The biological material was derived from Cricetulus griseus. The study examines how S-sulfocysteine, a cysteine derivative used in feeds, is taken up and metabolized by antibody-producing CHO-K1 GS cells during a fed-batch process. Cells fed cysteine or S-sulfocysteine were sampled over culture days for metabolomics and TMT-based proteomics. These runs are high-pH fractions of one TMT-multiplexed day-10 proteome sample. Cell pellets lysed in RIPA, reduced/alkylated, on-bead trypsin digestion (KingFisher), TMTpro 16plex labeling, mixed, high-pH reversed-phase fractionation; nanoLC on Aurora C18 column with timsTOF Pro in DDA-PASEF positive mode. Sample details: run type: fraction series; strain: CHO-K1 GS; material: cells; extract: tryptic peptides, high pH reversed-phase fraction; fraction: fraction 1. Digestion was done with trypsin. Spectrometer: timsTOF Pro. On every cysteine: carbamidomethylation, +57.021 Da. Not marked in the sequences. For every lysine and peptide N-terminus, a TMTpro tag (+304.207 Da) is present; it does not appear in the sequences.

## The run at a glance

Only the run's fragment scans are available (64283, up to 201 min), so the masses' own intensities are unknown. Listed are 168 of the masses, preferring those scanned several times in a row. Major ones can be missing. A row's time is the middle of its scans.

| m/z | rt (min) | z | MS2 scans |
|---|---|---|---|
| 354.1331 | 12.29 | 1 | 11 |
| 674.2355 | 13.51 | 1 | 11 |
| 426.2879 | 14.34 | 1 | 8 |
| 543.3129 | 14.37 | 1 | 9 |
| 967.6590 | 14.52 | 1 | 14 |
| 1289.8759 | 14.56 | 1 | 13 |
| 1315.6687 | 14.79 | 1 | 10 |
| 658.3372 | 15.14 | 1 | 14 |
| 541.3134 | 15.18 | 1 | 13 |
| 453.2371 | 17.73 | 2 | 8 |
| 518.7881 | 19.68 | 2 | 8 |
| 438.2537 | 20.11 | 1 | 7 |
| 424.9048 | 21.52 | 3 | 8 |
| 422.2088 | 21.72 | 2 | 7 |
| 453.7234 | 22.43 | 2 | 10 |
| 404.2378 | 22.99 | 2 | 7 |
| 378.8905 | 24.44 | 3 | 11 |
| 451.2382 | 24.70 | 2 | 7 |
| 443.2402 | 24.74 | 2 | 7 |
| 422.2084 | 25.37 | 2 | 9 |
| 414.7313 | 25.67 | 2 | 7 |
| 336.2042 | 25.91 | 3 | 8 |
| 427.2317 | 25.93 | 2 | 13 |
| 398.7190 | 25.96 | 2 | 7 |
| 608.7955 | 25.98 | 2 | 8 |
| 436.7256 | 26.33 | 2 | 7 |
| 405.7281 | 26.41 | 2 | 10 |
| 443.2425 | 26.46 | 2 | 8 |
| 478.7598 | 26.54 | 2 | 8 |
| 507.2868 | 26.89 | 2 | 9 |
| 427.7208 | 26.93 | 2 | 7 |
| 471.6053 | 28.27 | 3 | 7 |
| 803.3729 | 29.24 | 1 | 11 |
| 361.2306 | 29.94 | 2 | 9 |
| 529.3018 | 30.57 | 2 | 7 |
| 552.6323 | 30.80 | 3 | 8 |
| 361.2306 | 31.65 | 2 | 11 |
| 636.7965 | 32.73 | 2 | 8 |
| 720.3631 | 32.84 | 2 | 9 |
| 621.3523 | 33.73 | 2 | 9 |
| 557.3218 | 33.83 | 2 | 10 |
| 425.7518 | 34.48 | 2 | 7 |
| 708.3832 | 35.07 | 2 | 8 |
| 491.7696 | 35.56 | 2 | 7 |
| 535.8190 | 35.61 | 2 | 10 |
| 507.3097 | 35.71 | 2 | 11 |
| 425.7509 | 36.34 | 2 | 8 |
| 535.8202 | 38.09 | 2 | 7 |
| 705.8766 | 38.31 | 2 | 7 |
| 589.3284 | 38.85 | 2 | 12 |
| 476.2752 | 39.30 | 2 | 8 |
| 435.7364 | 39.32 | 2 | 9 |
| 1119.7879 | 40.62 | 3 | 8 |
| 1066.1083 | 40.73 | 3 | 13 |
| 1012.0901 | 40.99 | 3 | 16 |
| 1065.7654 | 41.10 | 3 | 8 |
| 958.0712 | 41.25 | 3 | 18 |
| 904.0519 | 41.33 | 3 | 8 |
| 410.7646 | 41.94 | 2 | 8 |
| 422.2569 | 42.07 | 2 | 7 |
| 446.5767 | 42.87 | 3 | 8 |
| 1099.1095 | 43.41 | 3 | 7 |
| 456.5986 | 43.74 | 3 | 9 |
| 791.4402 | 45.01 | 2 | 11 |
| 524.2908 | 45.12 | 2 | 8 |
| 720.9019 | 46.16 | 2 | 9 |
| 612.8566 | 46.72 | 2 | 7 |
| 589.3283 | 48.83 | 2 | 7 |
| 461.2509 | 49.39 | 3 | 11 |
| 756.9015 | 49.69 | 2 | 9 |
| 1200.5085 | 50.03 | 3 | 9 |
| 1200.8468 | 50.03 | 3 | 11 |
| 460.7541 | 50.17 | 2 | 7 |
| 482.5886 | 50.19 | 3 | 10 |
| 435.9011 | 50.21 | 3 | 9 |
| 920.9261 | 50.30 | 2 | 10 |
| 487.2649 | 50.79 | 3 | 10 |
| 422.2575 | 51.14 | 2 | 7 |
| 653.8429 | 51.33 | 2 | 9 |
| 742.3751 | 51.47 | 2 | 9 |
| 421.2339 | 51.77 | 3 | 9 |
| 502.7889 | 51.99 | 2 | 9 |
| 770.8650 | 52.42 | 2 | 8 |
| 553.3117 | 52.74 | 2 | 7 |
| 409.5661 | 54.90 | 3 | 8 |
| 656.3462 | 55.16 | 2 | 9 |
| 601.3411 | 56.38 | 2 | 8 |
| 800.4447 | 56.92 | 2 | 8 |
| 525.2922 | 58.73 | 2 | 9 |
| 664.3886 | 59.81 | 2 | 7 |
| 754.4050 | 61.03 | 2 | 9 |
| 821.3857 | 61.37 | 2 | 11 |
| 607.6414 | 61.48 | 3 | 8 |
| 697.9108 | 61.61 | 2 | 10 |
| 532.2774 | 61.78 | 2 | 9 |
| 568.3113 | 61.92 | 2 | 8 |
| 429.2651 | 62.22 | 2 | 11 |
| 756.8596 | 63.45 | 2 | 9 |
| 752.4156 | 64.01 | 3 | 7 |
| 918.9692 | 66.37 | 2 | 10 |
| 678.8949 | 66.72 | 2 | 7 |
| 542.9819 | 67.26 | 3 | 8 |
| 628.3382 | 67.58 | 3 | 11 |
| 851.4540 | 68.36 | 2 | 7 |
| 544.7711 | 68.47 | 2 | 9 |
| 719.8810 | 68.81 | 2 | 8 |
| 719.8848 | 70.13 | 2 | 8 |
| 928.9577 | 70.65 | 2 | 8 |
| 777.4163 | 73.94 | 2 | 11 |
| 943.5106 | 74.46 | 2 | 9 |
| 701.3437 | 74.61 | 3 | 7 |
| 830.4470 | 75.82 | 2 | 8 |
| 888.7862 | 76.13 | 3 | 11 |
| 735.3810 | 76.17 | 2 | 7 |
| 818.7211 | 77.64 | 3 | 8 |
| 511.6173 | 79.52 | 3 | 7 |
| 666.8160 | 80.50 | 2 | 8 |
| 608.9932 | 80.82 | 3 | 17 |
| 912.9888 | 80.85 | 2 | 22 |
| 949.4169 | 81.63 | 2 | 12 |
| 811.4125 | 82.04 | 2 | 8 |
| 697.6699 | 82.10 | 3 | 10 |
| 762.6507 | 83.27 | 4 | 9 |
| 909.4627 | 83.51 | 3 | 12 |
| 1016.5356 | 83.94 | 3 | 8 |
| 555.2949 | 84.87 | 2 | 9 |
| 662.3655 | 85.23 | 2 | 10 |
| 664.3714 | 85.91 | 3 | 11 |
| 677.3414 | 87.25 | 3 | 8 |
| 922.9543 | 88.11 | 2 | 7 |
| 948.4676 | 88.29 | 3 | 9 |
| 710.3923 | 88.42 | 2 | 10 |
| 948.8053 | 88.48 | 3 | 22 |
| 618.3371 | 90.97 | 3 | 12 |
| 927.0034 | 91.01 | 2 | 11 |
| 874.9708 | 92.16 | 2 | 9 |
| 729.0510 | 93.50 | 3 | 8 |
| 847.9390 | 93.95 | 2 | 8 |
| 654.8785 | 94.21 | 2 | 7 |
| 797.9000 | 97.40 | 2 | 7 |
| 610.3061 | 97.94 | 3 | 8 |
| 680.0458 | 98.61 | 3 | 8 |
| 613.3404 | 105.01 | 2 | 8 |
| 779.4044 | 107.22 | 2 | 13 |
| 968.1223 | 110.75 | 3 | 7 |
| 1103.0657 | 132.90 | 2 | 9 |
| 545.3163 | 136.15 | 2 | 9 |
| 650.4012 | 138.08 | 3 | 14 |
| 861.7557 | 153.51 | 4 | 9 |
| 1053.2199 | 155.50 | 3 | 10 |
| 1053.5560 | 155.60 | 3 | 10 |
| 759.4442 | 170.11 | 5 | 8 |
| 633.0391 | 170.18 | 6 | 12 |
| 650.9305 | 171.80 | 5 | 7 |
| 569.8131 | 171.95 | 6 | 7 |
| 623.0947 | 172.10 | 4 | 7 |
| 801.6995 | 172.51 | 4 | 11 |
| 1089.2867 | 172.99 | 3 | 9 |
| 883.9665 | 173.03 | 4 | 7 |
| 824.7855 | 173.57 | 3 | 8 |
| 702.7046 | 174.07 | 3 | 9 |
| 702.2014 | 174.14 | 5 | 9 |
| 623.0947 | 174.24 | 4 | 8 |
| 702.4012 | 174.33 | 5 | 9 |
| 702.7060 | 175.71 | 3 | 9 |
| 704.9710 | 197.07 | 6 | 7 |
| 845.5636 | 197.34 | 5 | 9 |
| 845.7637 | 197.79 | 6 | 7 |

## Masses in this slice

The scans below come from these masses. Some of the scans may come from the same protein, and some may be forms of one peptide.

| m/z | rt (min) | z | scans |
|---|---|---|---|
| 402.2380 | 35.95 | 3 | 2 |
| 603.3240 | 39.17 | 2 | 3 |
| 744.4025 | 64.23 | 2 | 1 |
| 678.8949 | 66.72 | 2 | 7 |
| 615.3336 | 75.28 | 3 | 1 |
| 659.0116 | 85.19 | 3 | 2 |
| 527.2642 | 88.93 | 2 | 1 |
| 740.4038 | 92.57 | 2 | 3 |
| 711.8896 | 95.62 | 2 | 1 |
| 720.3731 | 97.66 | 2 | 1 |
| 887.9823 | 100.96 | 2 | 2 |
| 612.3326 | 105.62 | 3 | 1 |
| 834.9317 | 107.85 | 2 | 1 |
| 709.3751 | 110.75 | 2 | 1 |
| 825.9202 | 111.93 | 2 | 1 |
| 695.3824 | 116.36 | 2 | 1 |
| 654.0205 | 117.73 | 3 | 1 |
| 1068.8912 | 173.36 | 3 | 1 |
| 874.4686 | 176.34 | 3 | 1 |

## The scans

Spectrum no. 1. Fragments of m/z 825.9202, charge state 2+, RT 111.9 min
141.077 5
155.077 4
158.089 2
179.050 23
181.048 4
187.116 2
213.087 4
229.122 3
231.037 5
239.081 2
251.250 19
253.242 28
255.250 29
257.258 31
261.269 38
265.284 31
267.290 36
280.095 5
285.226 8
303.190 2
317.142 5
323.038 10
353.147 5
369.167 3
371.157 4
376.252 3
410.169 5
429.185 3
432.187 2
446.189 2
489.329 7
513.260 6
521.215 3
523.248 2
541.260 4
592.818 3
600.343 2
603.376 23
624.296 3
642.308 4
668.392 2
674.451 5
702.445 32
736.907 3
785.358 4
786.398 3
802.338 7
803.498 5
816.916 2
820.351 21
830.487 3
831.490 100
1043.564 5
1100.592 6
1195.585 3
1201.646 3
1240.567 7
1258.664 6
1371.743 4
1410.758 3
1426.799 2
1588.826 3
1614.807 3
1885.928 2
Candidate: ALNVEPDGTGLTC - 99%
From: Peroxiredoxin-5 (Prdx5, G3I887)
Ions assigned: b5 831.490; b4 702.445; y1 179.050; b3 603.376; y8 820.351; y8-H2O 802.338; b2 489.329; b8 1100.592; b10 1258.664; a4 674.451; a5 803.498; y2 280.095; b7 1043.564; b11 1371.743; int(PDGT) 371.157; int(PD) 213.087; int(PDGTGL) 541.260; b1 376.252; b9 1201.646; prec-H2O²⁺ 816.916; y4-H2O 432.187

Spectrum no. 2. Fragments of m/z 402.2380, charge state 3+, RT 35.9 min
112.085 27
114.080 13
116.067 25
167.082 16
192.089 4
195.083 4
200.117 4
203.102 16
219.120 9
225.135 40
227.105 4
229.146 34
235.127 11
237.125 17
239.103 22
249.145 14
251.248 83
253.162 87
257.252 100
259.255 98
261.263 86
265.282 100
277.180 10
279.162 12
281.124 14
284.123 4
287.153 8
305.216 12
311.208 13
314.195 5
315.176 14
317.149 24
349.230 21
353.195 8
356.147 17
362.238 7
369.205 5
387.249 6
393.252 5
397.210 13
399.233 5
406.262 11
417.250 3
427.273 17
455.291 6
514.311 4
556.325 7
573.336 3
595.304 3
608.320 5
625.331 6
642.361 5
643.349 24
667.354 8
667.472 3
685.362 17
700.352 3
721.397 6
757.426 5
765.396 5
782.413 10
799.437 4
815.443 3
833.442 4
Candidate: unassigned

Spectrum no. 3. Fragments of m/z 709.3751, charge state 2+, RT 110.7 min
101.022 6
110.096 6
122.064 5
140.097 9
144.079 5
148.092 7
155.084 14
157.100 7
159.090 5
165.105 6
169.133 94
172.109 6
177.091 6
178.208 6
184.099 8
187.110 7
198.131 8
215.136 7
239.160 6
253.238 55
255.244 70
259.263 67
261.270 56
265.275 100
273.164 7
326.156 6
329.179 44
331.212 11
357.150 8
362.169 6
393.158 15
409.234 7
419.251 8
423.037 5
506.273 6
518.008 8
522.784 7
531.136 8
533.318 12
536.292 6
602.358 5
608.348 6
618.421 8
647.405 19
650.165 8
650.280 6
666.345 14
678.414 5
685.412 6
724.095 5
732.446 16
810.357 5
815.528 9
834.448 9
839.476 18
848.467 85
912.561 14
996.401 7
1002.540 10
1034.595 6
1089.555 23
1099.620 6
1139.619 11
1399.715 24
Candidate: unknown

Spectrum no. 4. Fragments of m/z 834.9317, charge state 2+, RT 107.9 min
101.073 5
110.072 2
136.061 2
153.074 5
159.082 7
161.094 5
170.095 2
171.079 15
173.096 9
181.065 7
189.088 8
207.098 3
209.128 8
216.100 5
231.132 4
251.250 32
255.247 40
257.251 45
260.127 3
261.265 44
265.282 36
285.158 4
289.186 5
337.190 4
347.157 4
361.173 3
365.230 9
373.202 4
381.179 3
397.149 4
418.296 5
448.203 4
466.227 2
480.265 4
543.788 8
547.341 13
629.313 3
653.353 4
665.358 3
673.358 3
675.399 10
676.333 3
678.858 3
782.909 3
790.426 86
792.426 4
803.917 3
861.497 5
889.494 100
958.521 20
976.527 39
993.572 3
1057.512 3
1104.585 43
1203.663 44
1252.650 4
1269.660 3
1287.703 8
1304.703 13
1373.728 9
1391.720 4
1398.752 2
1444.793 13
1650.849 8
Candidate: LEQDVSQVTSATS - 99%
From: Putative UPF0449 protein C19orf25 like protein (CUNH19orf25, G3HF79)
Ions assigned: b5 889.494; b4 790.426; b8 1203.663; b7 1104.585; b6 976.527; b6-H2O 958.521; b9 1304.703; b2 547.341; b3 675.399; b10-H2O 1373.728; y2-H2O 189.088; int(SQ) 216.100; a5 861.497; b1 418.296; y5-H2O 448.203; y4-H2O 347.157; y3-H2O 260.127; int(TSAT) 361.173; y2 207.098

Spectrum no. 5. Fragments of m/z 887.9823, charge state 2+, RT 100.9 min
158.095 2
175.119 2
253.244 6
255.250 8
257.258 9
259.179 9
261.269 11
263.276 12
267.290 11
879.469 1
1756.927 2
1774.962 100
Candidate: NVEQDELQQVIR - 60%
From: ITPR interacting domain containing 2 (Itprid2, A0A8C2LJF0), if the peptide is right
Ions assigned: prec 1774.962; y1 175.119; y1-NH3 158.095; prec-NH3²⁺ 879.469

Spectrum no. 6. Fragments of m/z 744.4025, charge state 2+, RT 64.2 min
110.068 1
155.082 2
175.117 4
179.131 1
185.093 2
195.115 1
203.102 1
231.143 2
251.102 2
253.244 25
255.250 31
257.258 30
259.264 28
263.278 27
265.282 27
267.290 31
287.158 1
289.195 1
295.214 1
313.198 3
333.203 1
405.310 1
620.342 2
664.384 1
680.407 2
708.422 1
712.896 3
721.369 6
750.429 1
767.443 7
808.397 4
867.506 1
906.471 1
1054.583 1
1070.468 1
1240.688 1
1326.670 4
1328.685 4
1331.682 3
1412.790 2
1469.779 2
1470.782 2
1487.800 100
Candidate: EATDSPPPLTR - 65%
From: ITPR interacting domain containing 2 (Itprid2, A0A8C2LJF0), if the peptide is right
Ions assigned: prec 1487.800; y7 767.443; b4 721.369; b5 808.397; y1 175.117; y6 680.407

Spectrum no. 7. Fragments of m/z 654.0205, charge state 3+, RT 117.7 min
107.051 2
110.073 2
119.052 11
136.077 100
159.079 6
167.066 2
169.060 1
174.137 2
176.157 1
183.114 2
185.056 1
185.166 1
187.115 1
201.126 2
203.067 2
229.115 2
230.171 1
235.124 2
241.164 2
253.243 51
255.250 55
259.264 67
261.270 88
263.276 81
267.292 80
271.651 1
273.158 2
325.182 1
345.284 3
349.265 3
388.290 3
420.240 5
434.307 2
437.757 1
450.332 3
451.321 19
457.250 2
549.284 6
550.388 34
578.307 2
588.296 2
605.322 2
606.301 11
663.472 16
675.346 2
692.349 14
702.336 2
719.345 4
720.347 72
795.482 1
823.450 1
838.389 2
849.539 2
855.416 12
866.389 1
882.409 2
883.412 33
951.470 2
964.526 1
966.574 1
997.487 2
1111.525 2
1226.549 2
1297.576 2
Candidate: DEGNYLDDALVK - 99%
From: Annexin (Anxa4, A0A8C2LTE8)
Ions assigned: imm Y 136.077; b4 720.347; y2 550.388; b5 883.412; y1 451.321; y3 663.472; a4 692.349; a5 855.416; b3 606.301; b2 549.284; b1 420.240; y5 849.539; b3-H2O 588.296; b7 1111.525; b4-H2O 702.336; b9 1297.576; a3 578.307; b8 1226.549; b5-NH3 866.389

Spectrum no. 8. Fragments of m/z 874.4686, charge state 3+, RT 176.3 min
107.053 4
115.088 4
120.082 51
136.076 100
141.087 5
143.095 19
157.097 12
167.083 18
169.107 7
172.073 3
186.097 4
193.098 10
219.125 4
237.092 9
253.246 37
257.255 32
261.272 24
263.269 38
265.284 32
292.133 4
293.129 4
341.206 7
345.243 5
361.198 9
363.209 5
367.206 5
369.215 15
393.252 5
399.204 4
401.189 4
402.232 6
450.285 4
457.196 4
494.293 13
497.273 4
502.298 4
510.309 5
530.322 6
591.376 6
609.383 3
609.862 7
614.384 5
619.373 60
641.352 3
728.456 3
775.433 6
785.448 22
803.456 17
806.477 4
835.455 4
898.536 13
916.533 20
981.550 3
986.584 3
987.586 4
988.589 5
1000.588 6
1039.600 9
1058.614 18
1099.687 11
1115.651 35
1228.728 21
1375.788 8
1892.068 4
Candidate: AGSVPSLAAGLFFGSLAGYGAYQL - 90%
From: Transmembrane protein 14C (I79_013932, G3HST4)
Ions assigned: imm Y 136.076; b4 619.373; imm F 120.082; b10 1115.651; b6-H2O 785.448; b11 1228.728; b7 916.533; b9 1058.614; b6 803.456; int(PSLA) 369.215; b7-H2O 898.536; b12 1375.788; a4 591.376; b8 13C 988.589; b3-H2O 502.298; b8 987.586; int(PSLAAG) 497.273

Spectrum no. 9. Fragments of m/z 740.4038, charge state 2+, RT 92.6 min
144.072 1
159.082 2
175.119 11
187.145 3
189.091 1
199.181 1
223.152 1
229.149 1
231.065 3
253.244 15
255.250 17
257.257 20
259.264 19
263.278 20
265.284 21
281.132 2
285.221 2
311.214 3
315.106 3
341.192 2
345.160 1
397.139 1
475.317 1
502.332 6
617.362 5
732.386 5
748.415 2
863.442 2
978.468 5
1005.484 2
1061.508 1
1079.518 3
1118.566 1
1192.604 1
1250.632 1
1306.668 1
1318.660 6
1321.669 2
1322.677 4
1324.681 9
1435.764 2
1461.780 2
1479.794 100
Candidate: GLGTDDDTLIR - 90%
From: Annexin (Anxa4, A0A8C2LTE8)
Ions assigned: prec 1479.794; y1 175.119; y4 502.332; y6 732.386; b7 978.468; y5 617.362; b8 1079.518; b5 748.415; y9 1005.484; b6 863.442; b2 475.317; b8-H2O 1061.508; b9 1192.604; y10 1118.566

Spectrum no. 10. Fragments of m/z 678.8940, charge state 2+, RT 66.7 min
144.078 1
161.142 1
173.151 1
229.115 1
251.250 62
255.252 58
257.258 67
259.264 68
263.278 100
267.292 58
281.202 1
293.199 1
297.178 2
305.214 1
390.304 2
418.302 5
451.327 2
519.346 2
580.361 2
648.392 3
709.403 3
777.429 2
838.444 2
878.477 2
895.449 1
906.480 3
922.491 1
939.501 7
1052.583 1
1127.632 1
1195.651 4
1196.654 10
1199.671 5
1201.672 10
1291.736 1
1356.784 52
Candidate: LTESNGK - 90%
From: Uncharacterized protein (H671_21199, A0A061HVJ8)
Ions assigned: y6 939.501; b1 418.302; b3 648.392; y4 709.403; b6 906.480; y5 838.444; a1 390.304; b2 519.346; y1 451.327; whole tag 305.214; y6-NH3 922.491

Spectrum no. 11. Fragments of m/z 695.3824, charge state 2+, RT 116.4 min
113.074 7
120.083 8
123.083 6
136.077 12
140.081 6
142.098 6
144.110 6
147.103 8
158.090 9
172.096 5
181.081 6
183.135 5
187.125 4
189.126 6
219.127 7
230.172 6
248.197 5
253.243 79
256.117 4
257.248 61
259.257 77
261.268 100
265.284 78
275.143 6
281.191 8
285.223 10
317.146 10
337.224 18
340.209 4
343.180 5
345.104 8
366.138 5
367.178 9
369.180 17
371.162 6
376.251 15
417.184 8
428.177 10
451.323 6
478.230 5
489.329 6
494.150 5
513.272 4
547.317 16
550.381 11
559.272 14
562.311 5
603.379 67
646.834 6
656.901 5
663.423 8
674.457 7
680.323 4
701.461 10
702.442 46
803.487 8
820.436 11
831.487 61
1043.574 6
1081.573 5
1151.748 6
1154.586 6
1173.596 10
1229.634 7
Against scan 1, the neutral mass is about 261.08 Da lighter. The peaks in common include that scan's b1, b2, b3, b4, b5 and b7. Shifted by that mass: scan 1's y8 to 559.272 (y6 here).
Candidate: ALNVEPDGTGL - 99%
From: Peroxiredoxin-5 (Prdx5, G3I887)
Ions assigned: b3 603.379; b5 831.487; b4 702.442; b1 376.251; y6 559.272; int(PDGTG) 428.177; b7 1043.574; y2 189.126; b2 489.329

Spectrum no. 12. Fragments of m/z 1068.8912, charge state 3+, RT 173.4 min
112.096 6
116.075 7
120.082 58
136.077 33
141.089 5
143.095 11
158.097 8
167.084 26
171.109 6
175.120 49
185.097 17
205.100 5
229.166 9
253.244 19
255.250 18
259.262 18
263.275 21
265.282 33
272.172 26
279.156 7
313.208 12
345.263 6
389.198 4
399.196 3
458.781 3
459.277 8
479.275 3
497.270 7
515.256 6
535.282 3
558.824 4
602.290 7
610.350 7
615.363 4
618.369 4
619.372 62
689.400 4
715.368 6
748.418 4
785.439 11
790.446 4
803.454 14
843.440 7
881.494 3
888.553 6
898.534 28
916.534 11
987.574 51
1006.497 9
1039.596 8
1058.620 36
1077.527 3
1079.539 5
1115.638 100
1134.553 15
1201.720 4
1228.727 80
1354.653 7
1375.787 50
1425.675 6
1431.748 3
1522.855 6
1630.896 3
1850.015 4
Against scan 8, this peptide measures about 583.27 Da heavier. Recurring here: that scan's b4, b6, b7, b8, b9, b10, b11 and b12.
Candidate: AGSVPSLAAGLFFGSLAGYGAYQLSQDPR - 99%
From: Transmembrane protein 14C (I79_013932, G3HST4)
Ions assigned: b10 1115.638; b11 1228.727; b4 619.372; imm F 120.082; b8 987.574; b12 1375.787; y1 175.120; b9 1058.620; imm Y 136.077; b7-H2O 898.534; y2 272.172; y3-H2O²⁺ 185.097; y10 1134.553; b6 803.454; b6-H2O 785.439; b7 916.534; y8 1006.497; y12 1354.653; y7 843.440; int(PSLAAG) 497.270; y5 602.290; y4 515.256; a7 888.553; y13 1425.675; b13 1522.855; y6 715.368; y9 1077.527

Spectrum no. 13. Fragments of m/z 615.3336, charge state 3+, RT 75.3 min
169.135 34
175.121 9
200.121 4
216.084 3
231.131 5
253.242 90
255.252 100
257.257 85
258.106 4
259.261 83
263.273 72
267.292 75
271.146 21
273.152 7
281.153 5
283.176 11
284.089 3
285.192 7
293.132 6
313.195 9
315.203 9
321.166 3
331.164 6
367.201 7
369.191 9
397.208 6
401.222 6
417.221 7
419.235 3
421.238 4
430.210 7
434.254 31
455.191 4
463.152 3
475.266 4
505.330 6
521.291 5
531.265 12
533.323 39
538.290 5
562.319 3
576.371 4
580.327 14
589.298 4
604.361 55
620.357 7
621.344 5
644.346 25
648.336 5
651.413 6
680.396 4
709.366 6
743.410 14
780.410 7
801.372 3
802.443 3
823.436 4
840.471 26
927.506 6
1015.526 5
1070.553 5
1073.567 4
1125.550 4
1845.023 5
Candidate: EVAPESSPVLNNQR - 99%
From: HAUS augmin-like complex subunit 6 isoform X2 (Haus6, A0A9J7JEU7)
Ions assigned: b3 604.361; b2 533.323; b1 434.254; y7 840.471; y5 644.346; y6 743.410; y4 531.265; y1 175.121; y3 417.221; a2 505.330; int(VAPE) 397.208; y8 927.506; y10-H2O 1125.550; a3 576.371; y7-NH3 823.436

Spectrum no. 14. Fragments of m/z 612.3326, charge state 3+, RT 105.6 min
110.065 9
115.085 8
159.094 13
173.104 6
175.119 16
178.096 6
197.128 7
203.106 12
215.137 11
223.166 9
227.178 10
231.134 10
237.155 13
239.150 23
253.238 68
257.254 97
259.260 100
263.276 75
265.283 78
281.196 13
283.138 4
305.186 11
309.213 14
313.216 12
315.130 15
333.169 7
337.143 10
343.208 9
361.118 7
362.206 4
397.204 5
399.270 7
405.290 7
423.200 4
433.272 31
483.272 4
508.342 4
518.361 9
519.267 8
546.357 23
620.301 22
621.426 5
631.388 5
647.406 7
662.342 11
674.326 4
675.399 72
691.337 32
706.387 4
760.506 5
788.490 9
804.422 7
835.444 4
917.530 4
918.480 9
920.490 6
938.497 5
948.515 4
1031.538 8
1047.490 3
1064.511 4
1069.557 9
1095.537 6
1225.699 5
Candidate: QLELENLATQESR - 99%
From: protein-tyrosine-phosphatase (H671_6g15482, A0A061I2I6)
Ions assigned: b3 675.399; y6 691.337; b1 433.272; b2 546.357; y5 620.301; y1 175.119; a2 518.361; b4 788.490; a3 647.406; y7 804.422; b5 917.530

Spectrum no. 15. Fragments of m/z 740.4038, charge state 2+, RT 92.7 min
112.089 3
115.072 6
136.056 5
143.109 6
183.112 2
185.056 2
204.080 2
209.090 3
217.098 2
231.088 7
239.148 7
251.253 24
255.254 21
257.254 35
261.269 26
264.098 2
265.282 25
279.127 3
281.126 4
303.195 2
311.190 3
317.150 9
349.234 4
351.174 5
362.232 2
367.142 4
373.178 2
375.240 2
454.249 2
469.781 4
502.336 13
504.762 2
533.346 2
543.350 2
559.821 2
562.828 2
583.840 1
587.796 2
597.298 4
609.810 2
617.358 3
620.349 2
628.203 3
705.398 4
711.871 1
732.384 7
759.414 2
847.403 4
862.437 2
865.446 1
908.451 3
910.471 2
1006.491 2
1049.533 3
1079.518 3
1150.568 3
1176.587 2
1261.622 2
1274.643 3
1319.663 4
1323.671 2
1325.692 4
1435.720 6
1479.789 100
The same precursor as scan 9 and at about the same time. Recurring here: scan 9's b8, y4, y5 and y6.
Candidate: GLGTDDDTLIR - 90%
From: Annexin (Anxa4, A0A8C2LTE8)
Ions assigned: prec 1479.789; y4 502.336; y6 732.384; y7 847.403; y5 617.358; b8 1079.518; b1 362.232

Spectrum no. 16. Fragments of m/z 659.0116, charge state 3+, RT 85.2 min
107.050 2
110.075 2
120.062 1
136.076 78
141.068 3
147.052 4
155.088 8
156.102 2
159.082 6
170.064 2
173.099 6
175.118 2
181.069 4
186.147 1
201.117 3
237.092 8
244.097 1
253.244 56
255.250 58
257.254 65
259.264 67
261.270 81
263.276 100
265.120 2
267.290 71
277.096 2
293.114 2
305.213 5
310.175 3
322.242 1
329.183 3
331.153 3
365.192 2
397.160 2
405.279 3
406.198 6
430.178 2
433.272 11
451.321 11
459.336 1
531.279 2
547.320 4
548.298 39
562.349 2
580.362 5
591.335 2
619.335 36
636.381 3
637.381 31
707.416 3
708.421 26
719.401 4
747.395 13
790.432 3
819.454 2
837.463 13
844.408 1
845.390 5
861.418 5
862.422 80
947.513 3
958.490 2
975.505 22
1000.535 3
Candidate: QDAQDLYEAGEK - 99%
From: Annexin (Anxa4, A0A8C2LTE8)
Ions assigned: b5 862.422; imm Y 136.076; b2 548.298; b3 619.335; y3 637.381; y4 708.421; b6 975.505; y5 837.463; b4 747.395; b1 433.272; y1 451.321; int(LYE) 406.198; b5-NH3 845.390; whole tag 305.213; y2 580.362; a4 719.401; a6 947.513; a1 405.279; y6 1000.535; y2-H2O 562.349; y5-H2O 819.454; b5-H2O 844.408

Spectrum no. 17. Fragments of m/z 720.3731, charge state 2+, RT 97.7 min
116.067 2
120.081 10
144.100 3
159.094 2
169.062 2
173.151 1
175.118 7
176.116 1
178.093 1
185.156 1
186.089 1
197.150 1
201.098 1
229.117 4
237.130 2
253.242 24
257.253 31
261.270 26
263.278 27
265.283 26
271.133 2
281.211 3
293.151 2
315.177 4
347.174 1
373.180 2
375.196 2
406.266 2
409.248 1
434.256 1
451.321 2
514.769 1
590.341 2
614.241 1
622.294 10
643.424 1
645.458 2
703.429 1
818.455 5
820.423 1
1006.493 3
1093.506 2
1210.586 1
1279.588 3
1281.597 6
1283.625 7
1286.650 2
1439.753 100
Candidate: EGVLDFNADR - 90%
From: Centrosomal protein of 78 kDa (Cep78, A0A8C2N1L7)
Ions assigned: y5 622.294; imm F 120.081; y1 175.118; b5 818.455; y9 1006.493; b3 590.341; b4 703.429; b1 434.256

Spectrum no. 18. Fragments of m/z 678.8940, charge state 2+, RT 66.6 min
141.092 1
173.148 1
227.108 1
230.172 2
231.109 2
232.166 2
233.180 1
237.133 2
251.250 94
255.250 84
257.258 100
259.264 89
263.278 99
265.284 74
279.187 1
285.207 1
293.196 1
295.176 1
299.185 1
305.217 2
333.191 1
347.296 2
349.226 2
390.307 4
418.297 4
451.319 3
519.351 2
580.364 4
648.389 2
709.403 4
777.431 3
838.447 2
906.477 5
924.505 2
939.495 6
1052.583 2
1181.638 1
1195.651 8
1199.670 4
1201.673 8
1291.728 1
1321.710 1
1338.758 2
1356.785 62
Same precursor as scan 10 and at about the same time. Shared peaks include that scan's b1, b2, b3, b6, y1, y4, y5 and y6.
Candidate: LTESNGK - 90%
From: Uncharacterized protein (H671_21199, A0A061HVJ8)
Ions assigned: prec 1356.785; y6 939.495; b6 906.477; a1 390.307; y4 709.403; b1 418.297; y1 451.319; b3 648.389; y5 838.447; b2 519.351

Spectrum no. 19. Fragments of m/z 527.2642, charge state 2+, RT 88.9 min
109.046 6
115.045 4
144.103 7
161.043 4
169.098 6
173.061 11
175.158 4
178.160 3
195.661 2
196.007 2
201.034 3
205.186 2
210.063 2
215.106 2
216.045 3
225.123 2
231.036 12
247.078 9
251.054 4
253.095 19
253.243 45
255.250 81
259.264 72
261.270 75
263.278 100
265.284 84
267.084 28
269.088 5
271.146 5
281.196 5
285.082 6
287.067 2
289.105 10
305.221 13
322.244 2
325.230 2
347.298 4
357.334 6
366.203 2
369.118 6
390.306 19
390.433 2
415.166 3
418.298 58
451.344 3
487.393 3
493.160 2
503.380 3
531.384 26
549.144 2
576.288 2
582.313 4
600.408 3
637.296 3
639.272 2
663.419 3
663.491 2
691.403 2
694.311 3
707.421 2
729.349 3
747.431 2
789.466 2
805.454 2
Candidate: unassigned

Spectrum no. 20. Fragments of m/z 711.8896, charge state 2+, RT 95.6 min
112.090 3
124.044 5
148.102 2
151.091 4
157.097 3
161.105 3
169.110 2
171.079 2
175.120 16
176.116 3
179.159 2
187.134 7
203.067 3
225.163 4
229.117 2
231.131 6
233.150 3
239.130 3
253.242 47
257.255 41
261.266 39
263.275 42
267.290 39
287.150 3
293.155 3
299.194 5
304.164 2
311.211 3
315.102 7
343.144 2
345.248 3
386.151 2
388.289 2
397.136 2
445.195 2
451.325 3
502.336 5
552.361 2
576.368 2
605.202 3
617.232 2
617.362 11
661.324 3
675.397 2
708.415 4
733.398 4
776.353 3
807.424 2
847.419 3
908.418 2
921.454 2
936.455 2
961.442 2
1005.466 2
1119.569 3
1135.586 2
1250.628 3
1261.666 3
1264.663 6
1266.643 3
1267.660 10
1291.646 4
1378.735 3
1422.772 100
Compared with scan 9, this peptide measures about 57.03 Da lighter. The peaks in common include scan 9's y1, y4 and y5. Moved by the same mass: scan 9's b7 to 921.454 (b6 here), b9 to 1135.586 (b8 here).
Candidate: LGTDDDTLIR - 80%
From: Annexin (Anxa4, A0A8C2LTE8), if the peptide is right
Ions assigned: prec 1422.772; y1 175.120; y5 617.362; y4 502.336; y7 847.419; b8 1135.586; b6 921.454; b3 576.368

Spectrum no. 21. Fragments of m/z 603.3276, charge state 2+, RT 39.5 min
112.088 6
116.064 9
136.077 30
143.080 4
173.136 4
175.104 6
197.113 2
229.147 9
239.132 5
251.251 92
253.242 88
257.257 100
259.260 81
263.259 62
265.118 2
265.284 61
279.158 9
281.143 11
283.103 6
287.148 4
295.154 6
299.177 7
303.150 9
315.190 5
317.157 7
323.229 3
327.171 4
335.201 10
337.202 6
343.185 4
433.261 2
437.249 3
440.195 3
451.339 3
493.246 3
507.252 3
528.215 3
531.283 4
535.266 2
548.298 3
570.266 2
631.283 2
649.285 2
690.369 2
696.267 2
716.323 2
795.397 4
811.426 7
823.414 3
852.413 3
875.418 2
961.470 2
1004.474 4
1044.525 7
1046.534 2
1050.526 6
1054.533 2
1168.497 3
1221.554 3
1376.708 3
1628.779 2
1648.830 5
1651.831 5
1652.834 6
Candidate: unassigned

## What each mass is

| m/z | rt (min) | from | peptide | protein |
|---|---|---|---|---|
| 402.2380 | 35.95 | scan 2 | unknown | - |
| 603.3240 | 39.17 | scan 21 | unknown | - |
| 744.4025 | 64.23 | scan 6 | EATDSPPPLTR (uncertain) | Itprid2, if the peptide is right |
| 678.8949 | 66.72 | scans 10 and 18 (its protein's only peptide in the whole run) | LTESNGK | Uncharacterized protein (A0A061HVJ8) (rests on one peptide) |
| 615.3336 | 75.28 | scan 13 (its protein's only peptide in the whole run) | EVAPESSPVLNNQR | Haus6 (rests on one peptide) |
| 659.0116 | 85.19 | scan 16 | QDAQDLYEAGEK | Anxa4 |
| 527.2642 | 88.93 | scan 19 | unknown | - |
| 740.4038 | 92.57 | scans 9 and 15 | GLGTDDDTLIR | Anxa4 |
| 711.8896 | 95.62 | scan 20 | LGTDDDTLIR (uncertain) | Anxa4, if the peptide is right |
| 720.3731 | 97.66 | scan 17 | EGVLDFNADR | Cep78 |
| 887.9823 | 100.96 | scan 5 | NVEQDELQQVIR (uncertain) | Itprid2, if the peptide is right |
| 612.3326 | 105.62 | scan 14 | QLELENLATQESR | protein-tyrosine-phosphatase (A0A061I2I6) |
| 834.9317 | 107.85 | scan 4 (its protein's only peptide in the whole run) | LEQDVSQVTSATS | CUNH19orf25 (rests on one peptide) |
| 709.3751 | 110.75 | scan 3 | unknown | - |
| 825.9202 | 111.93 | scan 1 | ALNVEPDGTGLTC | Prdx5 |
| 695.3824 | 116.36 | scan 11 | ALNVEPDGTGL | Prdx5 |
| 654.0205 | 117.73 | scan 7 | DEGNYLDDALVK | Anxa4 |
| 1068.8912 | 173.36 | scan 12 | AGSVPSLAAGLFFGSLAGYGAYQLSQDPR | Transmembrane protein 14C (G3HST4) |
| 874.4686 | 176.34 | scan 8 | AGSVPSLAAGLFFGSLAGYGAYQL | Transmembrane protein 14C (G3HST4) |

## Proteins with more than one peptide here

- Scans 1 and 11: 2 peptides of Peroxiredoxin-5 (Prdx5, G3I887). These scans cover residues 191-203 of its 213 residues.
- Scans 7, 9, 15 and 16: 3 peptides of Annexin (Anxa4, A0A8C2LTE8). These scans cover residues 161-184 and 260-270 of its 319 residues. Scan 20 may belong here too.
- Scans 8 and 12: 2 peptides of Transmembrane protein 14C (I79_013932, G3HST4). These scans cover residues 33-61 of its 173 residues.